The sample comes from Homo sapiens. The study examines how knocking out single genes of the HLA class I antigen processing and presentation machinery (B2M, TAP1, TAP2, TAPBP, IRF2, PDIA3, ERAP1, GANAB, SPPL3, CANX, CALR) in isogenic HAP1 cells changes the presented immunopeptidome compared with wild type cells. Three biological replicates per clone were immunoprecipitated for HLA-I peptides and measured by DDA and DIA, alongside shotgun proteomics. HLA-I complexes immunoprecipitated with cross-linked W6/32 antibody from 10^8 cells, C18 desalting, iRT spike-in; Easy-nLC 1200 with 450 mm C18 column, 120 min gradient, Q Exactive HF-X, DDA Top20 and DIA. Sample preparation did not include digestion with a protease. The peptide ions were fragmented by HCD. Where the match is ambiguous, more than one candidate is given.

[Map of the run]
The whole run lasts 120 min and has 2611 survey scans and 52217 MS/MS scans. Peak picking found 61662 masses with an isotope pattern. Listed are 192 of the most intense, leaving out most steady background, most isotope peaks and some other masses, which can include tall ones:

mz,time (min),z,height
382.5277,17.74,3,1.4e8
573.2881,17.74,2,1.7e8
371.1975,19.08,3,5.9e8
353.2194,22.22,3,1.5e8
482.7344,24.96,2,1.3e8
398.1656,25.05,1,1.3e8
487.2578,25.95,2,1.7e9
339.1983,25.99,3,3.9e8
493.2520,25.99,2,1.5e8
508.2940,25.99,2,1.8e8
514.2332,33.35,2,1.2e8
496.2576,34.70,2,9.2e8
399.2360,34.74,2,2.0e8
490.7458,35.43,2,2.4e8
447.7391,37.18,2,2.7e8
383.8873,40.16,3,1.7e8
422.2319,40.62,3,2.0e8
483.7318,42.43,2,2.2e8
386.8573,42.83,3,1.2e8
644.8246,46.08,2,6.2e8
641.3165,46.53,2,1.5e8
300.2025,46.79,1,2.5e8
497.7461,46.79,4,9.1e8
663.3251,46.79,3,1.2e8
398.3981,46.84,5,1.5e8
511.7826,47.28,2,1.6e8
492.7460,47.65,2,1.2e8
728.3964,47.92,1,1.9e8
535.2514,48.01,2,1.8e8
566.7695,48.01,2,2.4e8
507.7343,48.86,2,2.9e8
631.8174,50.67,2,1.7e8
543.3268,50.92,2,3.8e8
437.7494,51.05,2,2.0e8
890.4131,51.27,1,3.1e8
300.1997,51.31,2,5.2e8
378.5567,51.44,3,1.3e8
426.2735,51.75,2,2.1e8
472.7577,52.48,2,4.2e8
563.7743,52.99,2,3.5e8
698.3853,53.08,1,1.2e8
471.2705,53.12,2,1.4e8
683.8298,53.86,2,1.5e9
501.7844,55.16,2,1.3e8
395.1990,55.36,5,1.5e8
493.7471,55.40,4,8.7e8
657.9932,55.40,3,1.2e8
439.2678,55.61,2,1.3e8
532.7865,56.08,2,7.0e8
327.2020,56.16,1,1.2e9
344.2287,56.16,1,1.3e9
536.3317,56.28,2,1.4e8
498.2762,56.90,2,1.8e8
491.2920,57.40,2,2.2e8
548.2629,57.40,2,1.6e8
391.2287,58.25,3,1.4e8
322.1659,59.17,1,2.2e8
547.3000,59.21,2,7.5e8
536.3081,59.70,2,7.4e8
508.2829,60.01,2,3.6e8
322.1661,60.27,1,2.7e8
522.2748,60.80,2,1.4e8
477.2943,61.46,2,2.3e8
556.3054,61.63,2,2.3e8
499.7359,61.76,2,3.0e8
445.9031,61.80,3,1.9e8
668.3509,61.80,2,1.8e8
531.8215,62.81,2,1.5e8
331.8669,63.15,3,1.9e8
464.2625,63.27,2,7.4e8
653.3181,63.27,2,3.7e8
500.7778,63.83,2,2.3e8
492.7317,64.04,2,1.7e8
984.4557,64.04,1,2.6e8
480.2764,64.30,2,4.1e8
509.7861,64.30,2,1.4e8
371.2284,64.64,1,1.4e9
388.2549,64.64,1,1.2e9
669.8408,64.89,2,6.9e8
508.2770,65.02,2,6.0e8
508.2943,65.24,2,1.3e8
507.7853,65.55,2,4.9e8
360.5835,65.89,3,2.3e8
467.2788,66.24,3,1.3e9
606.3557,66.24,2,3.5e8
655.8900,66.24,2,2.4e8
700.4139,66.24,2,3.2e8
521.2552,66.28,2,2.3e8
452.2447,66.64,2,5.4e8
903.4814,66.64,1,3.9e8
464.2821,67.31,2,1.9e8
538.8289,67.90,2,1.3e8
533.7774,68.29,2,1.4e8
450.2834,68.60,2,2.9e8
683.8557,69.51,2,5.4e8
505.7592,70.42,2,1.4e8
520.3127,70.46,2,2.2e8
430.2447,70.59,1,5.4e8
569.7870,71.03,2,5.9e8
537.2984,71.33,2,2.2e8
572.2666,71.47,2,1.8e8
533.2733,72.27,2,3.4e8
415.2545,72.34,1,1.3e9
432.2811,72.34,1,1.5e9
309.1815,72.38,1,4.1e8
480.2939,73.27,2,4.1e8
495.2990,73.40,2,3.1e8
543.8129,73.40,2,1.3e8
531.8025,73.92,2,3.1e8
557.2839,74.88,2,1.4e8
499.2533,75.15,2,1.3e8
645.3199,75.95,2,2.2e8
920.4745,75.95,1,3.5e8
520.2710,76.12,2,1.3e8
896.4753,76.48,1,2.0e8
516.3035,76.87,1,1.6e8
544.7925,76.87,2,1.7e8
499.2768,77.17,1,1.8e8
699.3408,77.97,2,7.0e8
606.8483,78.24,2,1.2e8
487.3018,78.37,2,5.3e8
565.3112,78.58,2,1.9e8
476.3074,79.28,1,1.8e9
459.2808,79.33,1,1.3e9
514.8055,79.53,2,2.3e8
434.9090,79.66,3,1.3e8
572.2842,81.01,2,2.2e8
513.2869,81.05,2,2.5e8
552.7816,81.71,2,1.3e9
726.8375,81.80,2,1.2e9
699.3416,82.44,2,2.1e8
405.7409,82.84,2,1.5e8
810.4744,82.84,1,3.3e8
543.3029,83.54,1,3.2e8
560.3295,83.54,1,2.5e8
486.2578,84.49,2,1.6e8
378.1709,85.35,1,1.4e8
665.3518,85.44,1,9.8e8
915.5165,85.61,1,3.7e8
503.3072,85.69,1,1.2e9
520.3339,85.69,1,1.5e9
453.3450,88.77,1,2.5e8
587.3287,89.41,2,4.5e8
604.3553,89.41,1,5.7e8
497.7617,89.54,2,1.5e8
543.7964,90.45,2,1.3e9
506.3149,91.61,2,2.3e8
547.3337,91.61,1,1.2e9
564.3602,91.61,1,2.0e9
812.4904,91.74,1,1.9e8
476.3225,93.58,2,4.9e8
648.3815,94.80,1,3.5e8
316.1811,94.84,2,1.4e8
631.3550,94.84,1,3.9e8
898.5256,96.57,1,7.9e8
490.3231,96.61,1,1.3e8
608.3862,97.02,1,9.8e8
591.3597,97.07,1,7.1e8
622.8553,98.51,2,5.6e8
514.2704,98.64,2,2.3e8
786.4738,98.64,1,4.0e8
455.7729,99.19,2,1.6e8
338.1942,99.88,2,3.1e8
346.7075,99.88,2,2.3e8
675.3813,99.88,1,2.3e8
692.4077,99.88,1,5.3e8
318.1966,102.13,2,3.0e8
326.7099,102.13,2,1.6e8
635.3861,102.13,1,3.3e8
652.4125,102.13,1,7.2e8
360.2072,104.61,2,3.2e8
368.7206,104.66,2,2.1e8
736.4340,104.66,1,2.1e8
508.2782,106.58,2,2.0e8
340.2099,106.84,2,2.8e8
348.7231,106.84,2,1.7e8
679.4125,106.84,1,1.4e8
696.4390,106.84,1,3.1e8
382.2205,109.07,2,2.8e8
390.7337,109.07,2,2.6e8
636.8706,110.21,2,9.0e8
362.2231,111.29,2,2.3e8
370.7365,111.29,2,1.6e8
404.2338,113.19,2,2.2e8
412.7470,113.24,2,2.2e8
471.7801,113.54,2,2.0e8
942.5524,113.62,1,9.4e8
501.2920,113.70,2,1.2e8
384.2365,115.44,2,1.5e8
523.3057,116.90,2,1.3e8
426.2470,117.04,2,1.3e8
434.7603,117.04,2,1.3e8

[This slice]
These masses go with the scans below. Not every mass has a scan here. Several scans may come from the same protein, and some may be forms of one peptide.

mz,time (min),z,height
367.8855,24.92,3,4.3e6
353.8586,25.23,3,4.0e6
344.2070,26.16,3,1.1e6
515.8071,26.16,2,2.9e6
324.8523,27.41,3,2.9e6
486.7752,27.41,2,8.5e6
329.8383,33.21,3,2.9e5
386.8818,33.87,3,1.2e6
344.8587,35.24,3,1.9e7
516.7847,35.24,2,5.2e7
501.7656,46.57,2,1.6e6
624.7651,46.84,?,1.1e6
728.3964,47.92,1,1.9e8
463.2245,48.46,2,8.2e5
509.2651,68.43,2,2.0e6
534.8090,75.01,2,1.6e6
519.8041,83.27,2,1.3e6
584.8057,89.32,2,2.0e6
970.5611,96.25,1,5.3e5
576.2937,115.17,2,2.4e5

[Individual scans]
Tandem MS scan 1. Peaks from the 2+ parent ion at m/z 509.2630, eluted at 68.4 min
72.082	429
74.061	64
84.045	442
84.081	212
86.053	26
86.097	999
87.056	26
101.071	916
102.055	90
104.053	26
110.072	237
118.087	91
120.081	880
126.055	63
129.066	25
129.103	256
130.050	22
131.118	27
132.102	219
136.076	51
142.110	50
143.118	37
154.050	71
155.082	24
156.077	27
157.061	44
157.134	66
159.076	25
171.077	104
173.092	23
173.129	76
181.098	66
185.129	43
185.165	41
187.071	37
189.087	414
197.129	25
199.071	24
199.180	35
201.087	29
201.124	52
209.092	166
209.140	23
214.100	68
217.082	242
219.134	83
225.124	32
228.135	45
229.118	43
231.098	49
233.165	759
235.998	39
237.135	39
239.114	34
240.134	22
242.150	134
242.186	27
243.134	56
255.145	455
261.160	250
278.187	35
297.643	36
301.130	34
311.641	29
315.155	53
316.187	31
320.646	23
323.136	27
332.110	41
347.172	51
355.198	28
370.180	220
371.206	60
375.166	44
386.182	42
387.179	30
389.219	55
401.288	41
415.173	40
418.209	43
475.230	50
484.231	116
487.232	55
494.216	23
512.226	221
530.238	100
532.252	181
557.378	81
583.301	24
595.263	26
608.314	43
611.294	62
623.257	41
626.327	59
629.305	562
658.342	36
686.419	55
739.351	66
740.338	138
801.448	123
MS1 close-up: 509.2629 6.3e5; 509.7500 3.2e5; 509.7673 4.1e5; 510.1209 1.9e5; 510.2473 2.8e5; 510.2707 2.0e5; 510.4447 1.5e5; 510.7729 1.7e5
Assigned peaks:
mz,ion
118.09,y1
255.15,y2
418.21,y3
475.23,y4
532.25,y5
629.31,y6
315.16,y6²⁺
261.16,b2
389.22,b3
237.14,y2-H2O
740.34,y7-NH3
371.21,b3-H2O
233.17,a2
155.08,PG internal
242.15,LQ internal
301.13,YH internal
375.17,PGGY internal
415.17,GGYH internal
512.23,PGGYH internal
72.08,immonium V
84.05,immonium Q-NH3
86.10,immonium L/I
101.07,immonium Q
110.07,immonium H
120.08,immonium F
136.08,immonium Y
Call: FLQPGGYHV
Chance of being right: 0.99
From: Squalene monooxygenase (SQLE, Q14534)

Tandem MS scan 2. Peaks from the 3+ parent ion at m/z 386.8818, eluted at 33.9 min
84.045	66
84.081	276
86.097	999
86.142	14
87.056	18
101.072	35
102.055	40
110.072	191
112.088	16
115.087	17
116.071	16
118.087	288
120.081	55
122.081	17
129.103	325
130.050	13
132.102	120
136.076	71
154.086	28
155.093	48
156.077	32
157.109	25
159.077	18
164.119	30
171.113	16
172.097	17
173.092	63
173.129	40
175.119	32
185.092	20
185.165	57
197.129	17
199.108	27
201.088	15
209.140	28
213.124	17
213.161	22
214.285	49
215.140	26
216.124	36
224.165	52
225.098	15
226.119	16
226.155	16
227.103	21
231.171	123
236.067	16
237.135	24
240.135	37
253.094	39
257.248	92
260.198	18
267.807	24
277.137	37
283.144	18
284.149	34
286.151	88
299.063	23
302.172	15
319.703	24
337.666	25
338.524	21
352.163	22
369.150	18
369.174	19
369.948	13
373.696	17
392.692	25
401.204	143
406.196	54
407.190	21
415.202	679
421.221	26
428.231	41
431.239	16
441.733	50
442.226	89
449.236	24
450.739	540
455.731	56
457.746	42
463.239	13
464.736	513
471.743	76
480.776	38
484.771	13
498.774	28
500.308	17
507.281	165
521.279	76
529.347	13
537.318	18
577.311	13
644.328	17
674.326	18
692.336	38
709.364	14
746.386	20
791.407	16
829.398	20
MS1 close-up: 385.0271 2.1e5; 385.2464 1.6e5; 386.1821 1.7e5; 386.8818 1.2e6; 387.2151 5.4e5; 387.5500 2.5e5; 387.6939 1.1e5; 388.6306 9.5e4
Assigned peaks:
mz,ion
118.09,y1
231.17,y2
286.15,b2
577.31,b4
692.34,b5
829.40,b6
415.20,b6²⁺
464.74,b7²⁺
521.28,b8²⁺
213.16,y2-H2O
674.33,b5-H2O
337.67,b5-H2O²⁺
406.20,b6-H2O²⁺
455.73,b7-H2O²⁺
421.22,a3
209.14,HV-CO internal
225.10,DH-CO internal
237.14,HV internal
253.09,DH internal
352.16,DHV internal
407.19,YKD internal
84.05,immonium E-H2O
84.08,immonium K-NH3
86.10,immonium L/I
102.06,immonium E
110.07,immonium H
112.09,immonium R-NH3
136.08,immonium Y
Call: REYKDHVLV
Chance of being right: 0.99
From: General transcription factor 3C polypeptide 1 (GTF3C1, Q12789)

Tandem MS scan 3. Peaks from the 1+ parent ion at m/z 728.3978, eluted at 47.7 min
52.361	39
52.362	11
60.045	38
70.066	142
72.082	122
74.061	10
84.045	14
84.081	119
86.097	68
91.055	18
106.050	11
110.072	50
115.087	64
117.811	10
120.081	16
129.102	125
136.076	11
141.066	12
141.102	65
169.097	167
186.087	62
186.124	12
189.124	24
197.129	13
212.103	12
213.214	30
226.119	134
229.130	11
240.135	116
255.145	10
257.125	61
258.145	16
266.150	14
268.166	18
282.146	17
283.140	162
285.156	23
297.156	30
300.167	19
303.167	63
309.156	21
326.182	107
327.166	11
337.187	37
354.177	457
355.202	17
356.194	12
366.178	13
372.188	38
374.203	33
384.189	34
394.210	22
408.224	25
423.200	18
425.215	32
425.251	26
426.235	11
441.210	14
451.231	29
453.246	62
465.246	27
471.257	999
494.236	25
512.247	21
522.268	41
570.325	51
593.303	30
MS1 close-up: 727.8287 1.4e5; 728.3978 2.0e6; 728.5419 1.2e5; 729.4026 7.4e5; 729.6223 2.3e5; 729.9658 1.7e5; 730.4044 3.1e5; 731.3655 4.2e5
Assigned peaks:
mz,ion
189.12,y2
303.17,y4
374.20,y5
471.26,y6
570.33,y7
258.15,b3
355.20,b4
426.24,b5
285.16,y4-H2O
337.19,b4-H2O
408.22,b5-H2O
465.25,b6-H2O
522.27,b7-H2O
593.30,b8-H2O
186.09,AGG internal
226.12,PAG internal
257.13,AGGA internal
268.17,VPA internal
283.14,PAGG internal
354.18,PAGGA internal
60.05,immonium S
70.07,immonium P
72.08,immonium V
Call: ASVPAGGAV
Chance of being right: 0.99
From: Large ribosomal subunit protein P2 (RPLP2, P05387)

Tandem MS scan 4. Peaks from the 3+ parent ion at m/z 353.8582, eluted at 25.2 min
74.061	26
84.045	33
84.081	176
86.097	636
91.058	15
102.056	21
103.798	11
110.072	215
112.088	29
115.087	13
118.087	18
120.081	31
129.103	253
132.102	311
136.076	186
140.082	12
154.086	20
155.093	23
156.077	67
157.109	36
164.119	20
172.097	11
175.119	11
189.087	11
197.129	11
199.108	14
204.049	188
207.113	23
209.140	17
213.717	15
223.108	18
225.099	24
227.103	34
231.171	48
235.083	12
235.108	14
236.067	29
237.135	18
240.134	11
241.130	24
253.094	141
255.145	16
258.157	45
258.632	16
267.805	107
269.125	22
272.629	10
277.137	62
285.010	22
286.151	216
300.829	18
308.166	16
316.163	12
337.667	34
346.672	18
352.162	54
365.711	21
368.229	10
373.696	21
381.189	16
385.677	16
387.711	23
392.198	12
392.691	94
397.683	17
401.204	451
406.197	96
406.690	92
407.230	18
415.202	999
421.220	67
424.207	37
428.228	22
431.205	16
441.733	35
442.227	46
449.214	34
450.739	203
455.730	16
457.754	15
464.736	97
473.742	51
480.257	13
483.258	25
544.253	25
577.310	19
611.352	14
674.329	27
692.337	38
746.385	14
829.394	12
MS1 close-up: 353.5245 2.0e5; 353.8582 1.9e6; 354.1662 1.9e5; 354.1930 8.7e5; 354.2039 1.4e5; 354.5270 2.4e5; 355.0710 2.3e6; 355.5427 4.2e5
Against scan 2, the neutral mass is about 99.07 Da lighter. Recurring here: that scan's b2, b4, b5, b6, b6²⁺ and b7²⁺. Moved by the same mass: scan 2's y2 to 132.10 (y1 here).
Assigned peaks:
mz,ion
132.10,y1
231.17,y2
368.23,y3
483.26,y4
611.35,y5
387.71,y6²⁺
286.15,b2
449.21,b3
577.31,b4
692.34,b5
346.67,b5²⁺
829.39,b6
415.20,b6²⁺
464.74,b7²⁺
269.13,b2-NH3
431.21,b3-H2O
674.33,b5-H2O
337.67,b5-H2O²⁺
406.20,b6-H2O²⁺
406.69,b6-NH3²⁺
455.73,b7-H2O²⁺
258.16,a2
421.22,a3
209.14,HV-CO internal
225.10,DH-CO internal
237.14,HV internal
253.09,DH internal
352.16,DHV internal
381.19,KDH internal
480.26,KDHV internal
544.25,YKDH internal
84.05,immonium E-H2O
84.08,immonium K-NH3
86.10,immonium L/I
102.06,immonium E
110.07,immonium H
112.09,immonium R-NH3
136.08,immonium Y
Call: REYKDHVL
Chance of being right: 0.99
From: General transcription factor 3C polypeptide 1 (GTF3C1, Q12789)

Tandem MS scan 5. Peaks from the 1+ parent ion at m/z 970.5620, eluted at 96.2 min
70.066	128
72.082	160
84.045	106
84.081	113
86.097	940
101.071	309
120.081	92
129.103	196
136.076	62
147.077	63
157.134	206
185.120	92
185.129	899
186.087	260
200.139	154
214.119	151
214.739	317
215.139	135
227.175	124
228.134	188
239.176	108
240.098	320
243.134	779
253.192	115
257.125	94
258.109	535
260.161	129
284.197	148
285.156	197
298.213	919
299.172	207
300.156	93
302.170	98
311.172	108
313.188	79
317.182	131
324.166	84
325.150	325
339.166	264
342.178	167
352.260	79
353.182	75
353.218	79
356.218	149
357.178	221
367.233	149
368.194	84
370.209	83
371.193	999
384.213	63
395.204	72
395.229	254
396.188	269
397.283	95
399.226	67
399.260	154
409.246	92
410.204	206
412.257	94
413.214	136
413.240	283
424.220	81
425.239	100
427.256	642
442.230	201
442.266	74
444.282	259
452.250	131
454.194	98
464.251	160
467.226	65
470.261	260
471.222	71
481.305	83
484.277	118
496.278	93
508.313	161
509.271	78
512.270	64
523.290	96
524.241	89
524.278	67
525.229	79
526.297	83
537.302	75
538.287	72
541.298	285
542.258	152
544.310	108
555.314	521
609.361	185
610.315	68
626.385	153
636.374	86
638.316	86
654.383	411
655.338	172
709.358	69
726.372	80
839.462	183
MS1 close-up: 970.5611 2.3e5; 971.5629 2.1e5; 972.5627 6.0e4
Assigned peaks:
mz,ion
317.18,y3
544.31,y5
185.13,b2
298.21,b3
427.26,b4
555.31,b5
654.38,b6
839.46,b8
299.17,y3-H2O
399.23,y4-NH3
655.34,y6-H2O
409.25,b4-H2O
537.30,b5-H2O
538.29,b5-NH3
636.37,b6-H2O
157.13,a2
399.26,a4
626.39,a6
285.16,VNA internal
339.17,EQV-H2O internal
342.18,QVN internal
353.18,LEQ-H2O internal
356.22,LLE internal
357.18,EQV internal
371.19,LEQ internal
413.21,QVNA internal
470.26,LEQV internal
471.22,EQVN internal
484.28,LLEQ internal
72.08,immonium V
84.05,immonium E-H2O
86.10,immonium L/I
101.07,immonium Q
Call: ALLEQVNAL
Chance of being right: 0.98
From: Dynactin subunit 3 (DCTN3, O75935)

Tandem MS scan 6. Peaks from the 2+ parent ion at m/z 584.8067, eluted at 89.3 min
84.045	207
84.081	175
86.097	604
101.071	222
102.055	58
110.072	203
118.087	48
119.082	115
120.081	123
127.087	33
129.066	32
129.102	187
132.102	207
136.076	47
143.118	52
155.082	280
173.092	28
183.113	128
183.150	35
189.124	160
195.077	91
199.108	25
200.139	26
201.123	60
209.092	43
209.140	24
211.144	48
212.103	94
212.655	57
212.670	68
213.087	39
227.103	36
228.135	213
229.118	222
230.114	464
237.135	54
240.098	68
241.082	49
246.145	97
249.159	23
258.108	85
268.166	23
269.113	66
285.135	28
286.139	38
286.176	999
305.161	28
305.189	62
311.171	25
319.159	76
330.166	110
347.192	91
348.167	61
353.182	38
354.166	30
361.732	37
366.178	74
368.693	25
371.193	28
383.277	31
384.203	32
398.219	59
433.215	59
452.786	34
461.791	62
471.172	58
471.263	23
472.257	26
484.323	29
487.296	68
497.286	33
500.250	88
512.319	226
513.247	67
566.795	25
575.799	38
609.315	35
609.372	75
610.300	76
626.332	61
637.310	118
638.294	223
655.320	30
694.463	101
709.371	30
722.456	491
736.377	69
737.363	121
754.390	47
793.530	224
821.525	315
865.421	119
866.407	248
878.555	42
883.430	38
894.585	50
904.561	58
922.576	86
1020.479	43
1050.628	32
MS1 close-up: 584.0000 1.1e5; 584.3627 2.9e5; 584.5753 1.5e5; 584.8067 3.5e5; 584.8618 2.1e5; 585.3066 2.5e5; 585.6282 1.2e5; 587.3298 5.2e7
Assigned peaks:
mz,ion
132.10,y1
189.12,y2
286.18,y3
258.11,b2
371.19,b3
655.32,b5
754.39,b6
883.43,b7
268.17,y3-H2O
240.10,b2-H2O
241.08,b2-NH3
353.18,b3-H2O
354.17,b3-NH3
500.25,b4-H2O
637.31,b5-H2O
638.29,b5-NH3
319.16,b5-H2O²⁺
736.38,b6-H2O
737.36,b6-NH3
368.69,b6-H2O²⁺
865.42,b7-H2O
866.41,b7-NH3
433.22,b7-H2O²⁺
1020.48,b9-NH3
101.07,a1
230.11,a2
575.80,p-H2O²⁺
127.09,PG-CO internal
155.08,PG internal
199.11,EP-CO internal
201.12,VE-CO internal
209.09,EP-H2O internal
209.14,HV-CO internal
227.10,EP internal
229.12,VE internal
237.14,HV internal
285.14,FH internal
348.17,HVE-H2O internal
366.18,HVE internal
384.20,FHV internal
398.22,LFH internal
497.29,LFHV internal
513.25,FHVE internal
84.05,immonium E-H2O
86.10,immonium L/I
102.06,immonium E
110.07,immonium H
120.08,immonium F
Call: QELFHVEPGL
Chance of being right: 0.99
From: E3 ubiquitin-protein ligase UHRF1 (UHRF1, Q96T88)

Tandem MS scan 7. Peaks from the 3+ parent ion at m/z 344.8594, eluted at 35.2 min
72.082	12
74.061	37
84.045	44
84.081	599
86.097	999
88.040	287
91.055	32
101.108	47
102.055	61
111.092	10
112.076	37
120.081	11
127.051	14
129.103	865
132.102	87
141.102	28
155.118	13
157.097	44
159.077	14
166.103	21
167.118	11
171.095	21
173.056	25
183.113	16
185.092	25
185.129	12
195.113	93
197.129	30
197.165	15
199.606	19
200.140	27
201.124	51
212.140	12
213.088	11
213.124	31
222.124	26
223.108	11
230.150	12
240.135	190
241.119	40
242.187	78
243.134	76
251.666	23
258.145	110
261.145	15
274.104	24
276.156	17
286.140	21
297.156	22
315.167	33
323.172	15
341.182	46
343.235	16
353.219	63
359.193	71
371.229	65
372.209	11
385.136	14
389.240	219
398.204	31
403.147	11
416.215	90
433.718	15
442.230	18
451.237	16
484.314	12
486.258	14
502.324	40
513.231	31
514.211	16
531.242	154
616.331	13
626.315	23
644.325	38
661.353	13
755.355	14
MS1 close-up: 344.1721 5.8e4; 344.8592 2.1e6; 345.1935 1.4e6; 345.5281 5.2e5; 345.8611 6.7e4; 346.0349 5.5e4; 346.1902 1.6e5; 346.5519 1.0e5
Assigned peaks:
mz,ion
132.10,y1
261.15,y2
389.24,y3
502.32,y4
251.67,y4²⁺
258.15,b2
359.19,b3
416.22,b4
531.24,b5
644.33,b6
451.24,b8²⁺
243.13,y2-H2O
371.23,y3-H2O
484.31,y4-H2O
240.14,b2-H2O
241.12,b2-NH3
341.18,b3-H2O
171.10,b3-H2O²⁺
398.20,b4-H2O
199.61,b4-H2O²⁺
513.23,b5-H2O
514.21,b5-NH3
626.32,b6-H2O
442.23,b8-H2O²⁺
101.11,a1
230.15,a2
616.33,a6
159.08,TG internal
173.06,GD internal
242.19,IK internal
274.10,TGD internal
286.14,GDI internal
403.15,ETGD internal
486.26,DIKE internal
74.06,immonium T
84.05,immonium E-H2O
84.08,immonium K-NH3
86.10,immonium L/I
88.04,immonium D
102.06,immonium E
Call: KETGDIKEL
Chance of being right: 0.99
From: Squalene monooxygenase (SQLE, Q14534)

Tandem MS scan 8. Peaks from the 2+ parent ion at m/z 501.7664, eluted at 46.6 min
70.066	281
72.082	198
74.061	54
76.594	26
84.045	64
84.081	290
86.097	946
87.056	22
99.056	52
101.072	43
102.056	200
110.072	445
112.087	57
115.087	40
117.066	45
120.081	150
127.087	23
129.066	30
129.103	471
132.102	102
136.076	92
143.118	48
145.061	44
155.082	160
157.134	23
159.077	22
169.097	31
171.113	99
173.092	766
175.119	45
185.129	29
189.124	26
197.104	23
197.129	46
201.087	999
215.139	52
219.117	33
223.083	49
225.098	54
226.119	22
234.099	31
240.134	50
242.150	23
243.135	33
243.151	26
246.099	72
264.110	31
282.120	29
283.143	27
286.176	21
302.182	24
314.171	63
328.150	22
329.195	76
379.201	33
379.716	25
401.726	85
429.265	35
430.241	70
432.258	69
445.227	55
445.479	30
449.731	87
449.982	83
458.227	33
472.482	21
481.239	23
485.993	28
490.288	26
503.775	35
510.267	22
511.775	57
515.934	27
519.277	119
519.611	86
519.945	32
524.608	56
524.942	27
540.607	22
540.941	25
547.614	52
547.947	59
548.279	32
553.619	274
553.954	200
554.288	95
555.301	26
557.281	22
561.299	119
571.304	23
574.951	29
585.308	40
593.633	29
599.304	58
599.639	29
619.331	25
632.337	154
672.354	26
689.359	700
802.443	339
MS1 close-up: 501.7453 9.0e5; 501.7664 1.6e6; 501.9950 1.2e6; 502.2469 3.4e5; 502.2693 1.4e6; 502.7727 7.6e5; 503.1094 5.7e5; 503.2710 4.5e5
Assigned peaks:
mz,ion
132.10,y1
189.12,y2
432.26,y4
561.30,y5
632.34,y6
689.36,y7
802.44,y8
401.73,y8²⁺
201.09,b2
314.17,b3
171.11,y2-H2O
173.09,a2
286.18,a3
101.07,GA-CO internal
117.07,SG-CO internal
129.07,GA internal
145.06,SG internal
215.14,EL-CO internal
242.15,LGA internal
243.14,EL internal
84.05,immonium E-H2O
86.10,immonium L/I
102.06,immonium E
112.09,immonium R-NH3
Call: AELGAERSGL
Chance of being right: 0.99
From: Sepiapterin reductase (SPR, P35270)

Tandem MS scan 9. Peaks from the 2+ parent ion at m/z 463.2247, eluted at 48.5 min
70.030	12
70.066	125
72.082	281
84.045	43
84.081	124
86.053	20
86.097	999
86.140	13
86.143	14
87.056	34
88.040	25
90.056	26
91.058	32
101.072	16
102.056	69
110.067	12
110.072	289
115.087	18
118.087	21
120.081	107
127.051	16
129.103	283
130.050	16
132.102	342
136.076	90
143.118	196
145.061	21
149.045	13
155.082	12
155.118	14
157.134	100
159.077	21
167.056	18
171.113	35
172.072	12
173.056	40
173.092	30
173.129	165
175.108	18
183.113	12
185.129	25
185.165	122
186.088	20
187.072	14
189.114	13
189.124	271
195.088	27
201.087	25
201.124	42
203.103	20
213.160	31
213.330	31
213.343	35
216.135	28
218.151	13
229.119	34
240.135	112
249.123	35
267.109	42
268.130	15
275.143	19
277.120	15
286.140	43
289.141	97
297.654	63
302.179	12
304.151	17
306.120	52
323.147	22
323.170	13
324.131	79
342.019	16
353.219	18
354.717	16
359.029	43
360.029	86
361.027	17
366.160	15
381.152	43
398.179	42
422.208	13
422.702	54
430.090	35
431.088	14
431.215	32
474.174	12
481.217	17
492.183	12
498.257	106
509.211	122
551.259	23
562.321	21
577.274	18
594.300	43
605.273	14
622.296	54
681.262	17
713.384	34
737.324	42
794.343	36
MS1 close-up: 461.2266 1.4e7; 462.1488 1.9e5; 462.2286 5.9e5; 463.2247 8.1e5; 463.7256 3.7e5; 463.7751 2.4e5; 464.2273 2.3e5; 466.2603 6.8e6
Assigned peaks:
mz,ion
132.10,y1
189.12,y2
304.15,y3
187.07,b2
324.13,b3
381.15,b4
509.21,b5
622.30,b6
737.32,b7
794.34,b8
171.11,y2-H2O
286.14,y3-H2O
306.12,b3-H2O
492.18,b5-NH3
605.27,b6-NH3
159.08,a2
481.22,a5
594.30,a6
323.15,HGQ internal
84.05,immonium E-H2O
86.10,immonium L/I
88.04,immonium D
101.07,immonium Q
102.06,immonium E
110.07,immonium H
Call: GEHGQLDGL
Chance of being right: 0.99
From: UBX domain-containing protein 7 (UBXN7, O94888)

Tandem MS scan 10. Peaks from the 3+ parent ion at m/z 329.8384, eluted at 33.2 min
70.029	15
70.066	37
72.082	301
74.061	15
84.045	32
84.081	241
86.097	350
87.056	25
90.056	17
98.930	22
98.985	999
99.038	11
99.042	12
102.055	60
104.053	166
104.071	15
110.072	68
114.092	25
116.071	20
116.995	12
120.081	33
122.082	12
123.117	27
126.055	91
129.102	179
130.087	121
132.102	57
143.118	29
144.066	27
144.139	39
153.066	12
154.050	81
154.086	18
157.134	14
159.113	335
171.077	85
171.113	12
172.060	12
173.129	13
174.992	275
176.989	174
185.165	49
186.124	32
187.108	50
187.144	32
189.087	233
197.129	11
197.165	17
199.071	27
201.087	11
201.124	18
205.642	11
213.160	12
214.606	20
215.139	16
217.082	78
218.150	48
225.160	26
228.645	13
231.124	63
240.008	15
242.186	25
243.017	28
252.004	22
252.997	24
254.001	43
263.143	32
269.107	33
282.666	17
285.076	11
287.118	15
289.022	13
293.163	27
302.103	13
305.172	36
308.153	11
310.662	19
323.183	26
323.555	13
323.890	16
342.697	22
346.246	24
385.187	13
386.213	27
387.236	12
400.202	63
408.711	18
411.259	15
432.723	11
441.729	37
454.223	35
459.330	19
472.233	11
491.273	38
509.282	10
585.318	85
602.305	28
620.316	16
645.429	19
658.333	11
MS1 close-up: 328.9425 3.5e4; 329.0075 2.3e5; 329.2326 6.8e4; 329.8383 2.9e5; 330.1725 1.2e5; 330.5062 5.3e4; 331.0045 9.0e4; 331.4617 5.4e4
Assigned peaks:
mz,ion
132.10,y1
263.14,y2
400.20,y3
585.32,y5
293.16,y5²⁺
342.70,y6²⁺
386.21,y7²⁺
217.08,b2
114.09,y1-H2O
441.73,y8-H2O²⁺
199.07,b2-H2O
189.09,a2
323.18,GKH internal
454.22,GKHM internal
72.08,immonium V
84.05,immonium E-H2O
84.08,immonium K-NH3
86.10,immonium L/I
102.06,immonium E
104.05,immonium M
110.07,immonium H
Call: SESVGKHML
Chance of being right: 0.99
From: UBX domain-containing protein 7 (UBXN7, O94888)

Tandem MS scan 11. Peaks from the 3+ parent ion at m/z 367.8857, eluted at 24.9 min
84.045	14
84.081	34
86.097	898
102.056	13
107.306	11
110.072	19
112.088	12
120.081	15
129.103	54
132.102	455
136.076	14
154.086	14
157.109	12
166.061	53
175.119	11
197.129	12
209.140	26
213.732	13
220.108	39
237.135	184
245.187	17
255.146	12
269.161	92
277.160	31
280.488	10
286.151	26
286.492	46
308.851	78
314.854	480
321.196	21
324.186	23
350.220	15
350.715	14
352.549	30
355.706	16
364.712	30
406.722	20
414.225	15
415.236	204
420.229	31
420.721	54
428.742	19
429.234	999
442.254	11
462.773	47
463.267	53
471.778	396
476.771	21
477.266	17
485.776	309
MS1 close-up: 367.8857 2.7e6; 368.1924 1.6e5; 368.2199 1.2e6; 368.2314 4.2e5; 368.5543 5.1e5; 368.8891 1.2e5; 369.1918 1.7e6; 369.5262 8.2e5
Assigned peaks:
mz,ion
132.10,y1
245.19,y2
286.15,b2
321.20,b5²⁺
364.71,b6²⁺
429.23,b7²⁺
485.78,b8²⁺
355.71,b6-H2O²⁺
420.23,b7-H2O²⁺
420.72,b7-NH3²⁺
476.77,b8-H2O²⁺
477.27,b8-NH3²⁺
84.05,immonium E-H2O
84.08,immonium K-NH3
86.10,immonium L/I
102.06,immonium E
112.09,immonium R-NH3
Call: REKARSELL
Chance of being right: 0.99
From: General transcription factor 3C polypeptide 1 (GTF3C1, Q12789)

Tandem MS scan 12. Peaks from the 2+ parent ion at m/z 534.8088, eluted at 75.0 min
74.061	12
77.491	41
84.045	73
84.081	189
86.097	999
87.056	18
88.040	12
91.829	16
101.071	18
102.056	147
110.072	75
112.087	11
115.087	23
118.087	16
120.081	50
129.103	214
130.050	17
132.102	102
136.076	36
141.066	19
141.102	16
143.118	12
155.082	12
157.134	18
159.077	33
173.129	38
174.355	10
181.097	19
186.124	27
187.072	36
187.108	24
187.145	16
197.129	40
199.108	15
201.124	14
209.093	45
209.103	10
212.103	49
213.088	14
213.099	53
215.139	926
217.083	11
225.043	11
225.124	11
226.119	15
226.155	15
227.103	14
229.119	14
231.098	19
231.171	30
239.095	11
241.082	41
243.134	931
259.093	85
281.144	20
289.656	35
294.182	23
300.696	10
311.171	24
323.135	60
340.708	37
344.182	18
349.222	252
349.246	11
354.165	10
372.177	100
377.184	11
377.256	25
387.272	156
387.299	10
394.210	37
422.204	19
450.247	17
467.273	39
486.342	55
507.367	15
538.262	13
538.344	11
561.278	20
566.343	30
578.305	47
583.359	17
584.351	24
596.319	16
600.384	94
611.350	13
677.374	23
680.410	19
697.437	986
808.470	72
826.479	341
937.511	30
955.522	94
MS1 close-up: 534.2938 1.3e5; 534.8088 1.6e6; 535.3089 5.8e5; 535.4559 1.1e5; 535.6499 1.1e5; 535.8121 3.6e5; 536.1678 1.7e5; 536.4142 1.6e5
Assigned peaks:
mz,ion
132.10,y1
231.17,y2
387.27,y3
486.34,y4
600.38,y5
300.70,y5²⁺
697.44,y6
349.22,y6²⁺
826.48,y7
955.52,y8
243.13,b2
372.18,b3
937.51,b8
583.36,y5-NH3
680.41,y6-NH3
340.71,y6-NH3²⁺
808.47,y7-H2O
225.12,b2-H2O
354.17,b3-H2O
215.14,a2
344.18,a3
199.11,EP-CO internal
209.09,EP-H2O internal
212.10,PN internal
227.10,EP internal
231.10,EE-CO internal
241.08,EE-H2O internal
259.09,EE internal
311.17,PNV internal
467.27,PNVR internal
566.34,PNVRV internal
84.05,immonium E-H2O
86.10,immonium L/I
87.06,immonium N
102.06,immonium E
112.09,immonium R-NH3
Call: LEEPNVRVL
Chance of being right: 0.95
From: Sepiapterin reductase (SPR, P35270)

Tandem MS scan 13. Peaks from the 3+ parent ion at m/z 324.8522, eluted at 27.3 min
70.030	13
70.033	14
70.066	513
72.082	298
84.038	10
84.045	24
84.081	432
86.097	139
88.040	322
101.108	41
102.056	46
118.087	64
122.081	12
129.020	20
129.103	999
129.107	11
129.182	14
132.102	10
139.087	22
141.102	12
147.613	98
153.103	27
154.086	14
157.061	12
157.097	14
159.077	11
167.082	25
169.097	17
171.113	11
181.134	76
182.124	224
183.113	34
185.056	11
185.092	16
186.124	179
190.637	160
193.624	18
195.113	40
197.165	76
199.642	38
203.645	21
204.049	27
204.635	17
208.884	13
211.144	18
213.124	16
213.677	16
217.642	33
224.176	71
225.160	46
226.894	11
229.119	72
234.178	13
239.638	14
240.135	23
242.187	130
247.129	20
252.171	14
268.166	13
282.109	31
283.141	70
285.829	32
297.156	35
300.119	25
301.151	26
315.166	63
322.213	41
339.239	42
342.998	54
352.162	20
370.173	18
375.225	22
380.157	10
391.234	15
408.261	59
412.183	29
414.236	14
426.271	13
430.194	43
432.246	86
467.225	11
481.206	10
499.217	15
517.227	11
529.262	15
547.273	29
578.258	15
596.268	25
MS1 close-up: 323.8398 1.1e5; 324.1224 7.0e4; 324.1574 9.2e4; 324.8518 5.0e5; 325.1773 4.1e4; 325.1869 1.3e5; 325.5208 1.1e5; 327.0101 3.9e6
Assigned peaks:
mz,ion
118.09,y1
247.13,y2
375.23,y3
432.25,y4
547.27,y5
242.19,b2
339.24,b3
426.27,b4
229.12,y2-H2O
414.24,y4-H2O
529.26,y5-H2O
224.18,b2-H2O
225.16,b2-NH3
322.21,b3-NH3
408.26,b4-H2O
204.64,b4-H2O²⁺
101.11,a1
282.11,PSD-H2O internal
297.16,GKE-H2O internal
300.12,PSD internal
301.15,DGK internal
315.17,GKE internal
430.19,DGKE internal
70.07,immonium P
72.08,immonium V
84.05,immonium E-H2O
84.08,immonium K-NH3
86.10,immonium L/I
88.04,immonium D
102.06,immonium E
Call: KLPSDGKEV
Chance of being right: 0.99
From: Tandem C2 domains nuclear protein (TC2N, Q8N9U0)

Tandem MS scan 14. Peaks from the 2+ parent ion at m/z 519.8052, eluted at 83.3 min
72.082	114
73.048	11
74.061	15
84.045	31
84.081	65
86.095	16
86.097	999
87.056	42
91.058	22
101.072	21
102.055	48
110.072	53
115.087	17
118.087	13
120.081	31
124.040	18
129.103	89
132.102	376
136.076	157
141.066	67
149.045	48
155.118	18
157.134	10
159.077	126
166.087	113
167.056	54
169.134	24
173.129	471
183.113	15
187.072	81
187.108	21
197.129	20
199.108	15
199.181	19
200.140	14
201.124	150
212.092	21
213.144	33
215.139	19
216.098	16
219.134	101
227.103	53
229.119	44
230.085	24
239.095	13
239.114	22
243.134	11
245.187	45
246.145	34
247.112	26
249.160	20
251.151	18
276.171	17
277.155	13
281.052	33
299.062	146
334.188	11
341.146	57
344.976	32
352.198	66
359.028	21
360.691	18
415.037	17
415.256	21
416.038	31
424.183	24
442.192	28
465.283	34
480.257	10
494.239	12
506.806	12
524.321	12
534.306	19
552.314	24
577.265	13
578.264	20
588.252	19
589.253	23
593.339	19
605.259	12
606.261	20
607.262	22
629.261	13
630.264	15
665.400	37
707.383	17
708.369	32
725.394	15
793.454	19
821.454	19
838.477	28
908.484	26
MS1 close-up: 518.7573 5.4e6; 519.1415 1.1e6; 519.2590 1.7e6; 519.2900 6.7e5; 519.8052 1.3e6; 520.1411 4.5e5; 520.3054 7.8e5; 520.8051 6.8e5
Assigned peaks:
mz,ion
132.10,y1
246.15,y2
725.39,y6
838.48,y7
201.12,b2
415.26,b4
552.31,b5
665.40,b6
793.45,b7
229.12,y2-NH3
707.38,y6-H2O
708.37,y6-NH3
821.45,y7-NH3
183.11,b2-H2O
534.31,b5-H2O
173.13,a2
524.32,a5
197.13,LT-H2O internal
215.14,LT internal
239.11,TH internal
251.15,HI internal
334.19,LTH-H2O internal
352.20,LTH internal
465.28,LLTH internal
480.26,THIQ internal
74.06,immonium T
84.05,immonium Q-NH3
86.10,immonium L/I
87.06,immonium N
101.07,immonium Q
110.07,immonium H
Call: SLLTHIQNL
Chance of being right: 0.99
From: Transportin-3 (TNPO3, Q9Y5L0)

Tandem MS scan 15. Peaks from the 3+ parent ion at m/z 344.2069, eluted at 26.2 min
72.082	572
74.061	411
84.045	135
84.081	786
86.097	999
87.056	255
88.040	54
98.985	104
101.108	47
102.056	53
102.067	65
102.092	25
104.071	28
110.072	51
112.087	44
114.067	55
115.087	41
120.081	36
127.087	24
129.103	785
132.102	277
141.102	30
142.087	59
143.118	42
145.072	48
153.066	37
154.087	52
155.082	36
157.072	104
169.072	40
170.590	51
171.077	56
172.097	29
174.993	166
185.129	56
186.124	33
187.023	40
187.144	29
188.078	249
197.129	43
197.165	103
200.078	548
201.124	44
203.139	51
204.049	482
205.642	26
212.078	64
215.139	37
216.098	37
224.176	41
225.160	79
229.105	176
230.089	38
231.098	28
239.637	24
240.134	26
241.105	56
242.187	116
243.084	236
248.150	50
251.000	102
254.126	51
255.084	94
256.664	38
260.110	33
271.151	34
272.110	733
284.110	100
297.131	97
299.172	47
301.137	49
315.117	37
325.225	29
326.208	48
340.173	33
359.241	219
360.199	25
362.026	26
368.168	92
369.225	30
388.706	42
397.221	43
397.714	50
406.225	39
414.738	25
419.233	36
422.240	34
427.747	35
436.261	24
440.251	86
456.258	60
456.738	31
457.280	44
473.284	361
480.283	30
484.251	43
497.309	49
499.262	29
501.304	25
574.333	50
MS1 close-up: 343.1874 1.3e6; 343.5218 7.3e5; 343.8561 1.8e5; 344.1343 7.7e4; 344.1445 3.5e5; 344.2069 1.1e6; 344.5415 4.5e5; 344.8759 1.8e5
Assigned peaks:
mz,ion
132.10,y1
203.14,y2
359.24,y3
473.28,y4
574.33,y5
242.19,b2
457.28,b4
414.74,b7²⁺
185.13,y2-H2O
456.26,y4-NH3
224.18,b2-H2O
225.16,b2-NH3
325.23,b3-H2O
326.21,b3-NH3
440.25,b4-NH3
271.15,b5-NH3²⁺
406.23,b7-NH3²⁺
101.11,a1
74.06,immonium T
84.08,immonium K-NH3
86.10,immonium L/I
87.06,immonium N
112.09,immonium R-NH3
Call: KLTNTNRAL
Chance of being right: 0.99
From: E3 ubiquitin-protein ligase UHRF1 (UHRF1, Q96T88)

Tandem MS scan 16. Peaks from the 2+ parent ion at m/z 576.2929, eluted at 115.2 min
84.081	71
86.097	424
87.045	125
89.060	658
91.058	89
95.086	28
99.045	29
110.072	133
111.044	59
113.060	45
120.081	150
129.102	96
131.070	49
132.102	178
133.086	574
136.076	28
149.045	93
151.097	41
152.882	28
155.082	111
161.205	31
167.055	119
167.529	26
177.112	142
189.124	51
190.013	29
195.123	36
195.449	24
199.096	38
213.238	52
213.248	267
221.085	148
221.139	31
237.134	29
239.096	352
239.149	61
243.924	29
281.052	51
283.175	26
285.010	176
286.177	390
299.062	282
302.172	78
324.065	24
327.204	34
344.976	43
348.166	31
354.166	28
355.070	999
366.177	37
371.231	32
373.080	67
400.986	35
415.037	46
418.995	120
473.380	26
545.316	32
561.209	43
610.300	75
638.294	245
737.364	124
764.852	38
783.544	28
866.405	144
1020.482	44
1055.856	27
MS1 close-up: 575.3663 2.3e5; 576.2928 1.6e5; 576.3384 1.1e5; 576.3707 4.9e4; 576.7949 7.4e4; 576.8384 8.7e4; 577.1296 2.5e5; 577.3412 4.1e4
Against scan 6, the neutral mass is about 17.03 Da lighter. Shared peaks include scan 6's y1, y2 and y3. Moved by the same mass: scan 6's b3 to 354.17, b5 to 638.29, b6 to 737.36, b7 to 866.41.
Assigned peaks:
mz,ion
132.10,y1
189.12,y2
286.18,y3
354.17,b3
638.29,b5
737.36,b6
866.41,b7
1020.48,b9
610.30,a5
348.17,HVE-H2O internal
366.18,HVE internal
86.10,immonium L/I
110.07,immonium H
120.08,immonium F
Call: [Gln->pyro-Glu]-QELFHVEPGL
Chance of being right: 0.99
From: E3 ubiquitin-protein ligase UHRF1 (UHRF1, Q96T88)

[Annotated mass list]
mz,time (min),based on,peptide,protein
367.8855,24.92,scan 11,REKARSELL,GTF3C1
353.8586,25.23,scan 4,REYKDHVL,GTF3C1
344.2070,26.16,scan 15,KLTNTNRAL,UHRF1
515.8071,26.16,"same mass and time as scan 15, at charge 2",KLTNTNRAL,UHRF1
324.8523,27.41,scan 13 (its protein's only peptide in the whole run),KLPSDGKEV,TC2N (rests on one peptide)
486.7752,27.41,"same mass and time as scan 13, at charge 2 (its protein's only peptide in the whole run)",KLPSDGKEV,TC2N (rests on one peptide)
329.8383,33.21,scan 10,SESVGKHML,UBXN7
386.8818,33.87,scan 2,REYKDHVLV,GTF3C1
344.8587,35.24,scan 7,KETGDIKEL,SQLE
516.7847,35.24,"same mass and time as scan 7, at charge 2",KETGDIKEL,SQLE
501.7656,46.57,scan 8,AELGAERSGL,SPR
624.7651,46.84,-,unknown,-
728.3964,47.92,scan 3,ASVPAGGAV,RPLP2
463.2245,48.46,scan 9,GEHGQLDGL,UBXN7
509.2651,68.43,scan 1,FLQPGGYHV,SQLE
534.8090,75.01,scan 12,LEEPNVRVL,SPR
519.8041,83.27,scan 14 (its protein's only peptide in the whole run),SLLTHIQNL,TNPO3 (rests on one peptide)
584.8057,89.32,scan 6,QELFHVEPGL,UHRF1
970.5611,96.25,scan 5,ALLEQVNAL,DCTN3
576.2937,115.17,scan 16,[Gln->pyro-Glu]-QELFHVEPGL,UHRF1

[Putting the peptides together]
- Scans 1 and 7: 2 peptides of Squalene monooxygenase (SQLE, Q14534). These scans cover residues 166-174 and 268-276 of its 574 residues.
- Scans 2, 4 and 11: 3 peptides of General transcription factor 3C polypeptide 1 (GTF3C1, Q12789). These scans cover residues 445-453 and 1457-1465 of its 2109 residues.
- Scans 6, 15 and 16: 2 peptides of E3 ubiquitin-protein ligase UHRF1 (UHRF1, Q96T88). These scans cover residues 33-42 and 500-508 of its 793 residues.
- Scans 8 and 12: 2 peptides of Sepiapterin reductase (SPR, P35270). These scans cover residues 52-61 and 186-194 of its 261 residues.
- Scans 9 and 10: 2 peptides of UBX domain-containing protein 7 (UBXN7, O94888). These scans cover residues 27-35 and 259-267 of its 489 residues.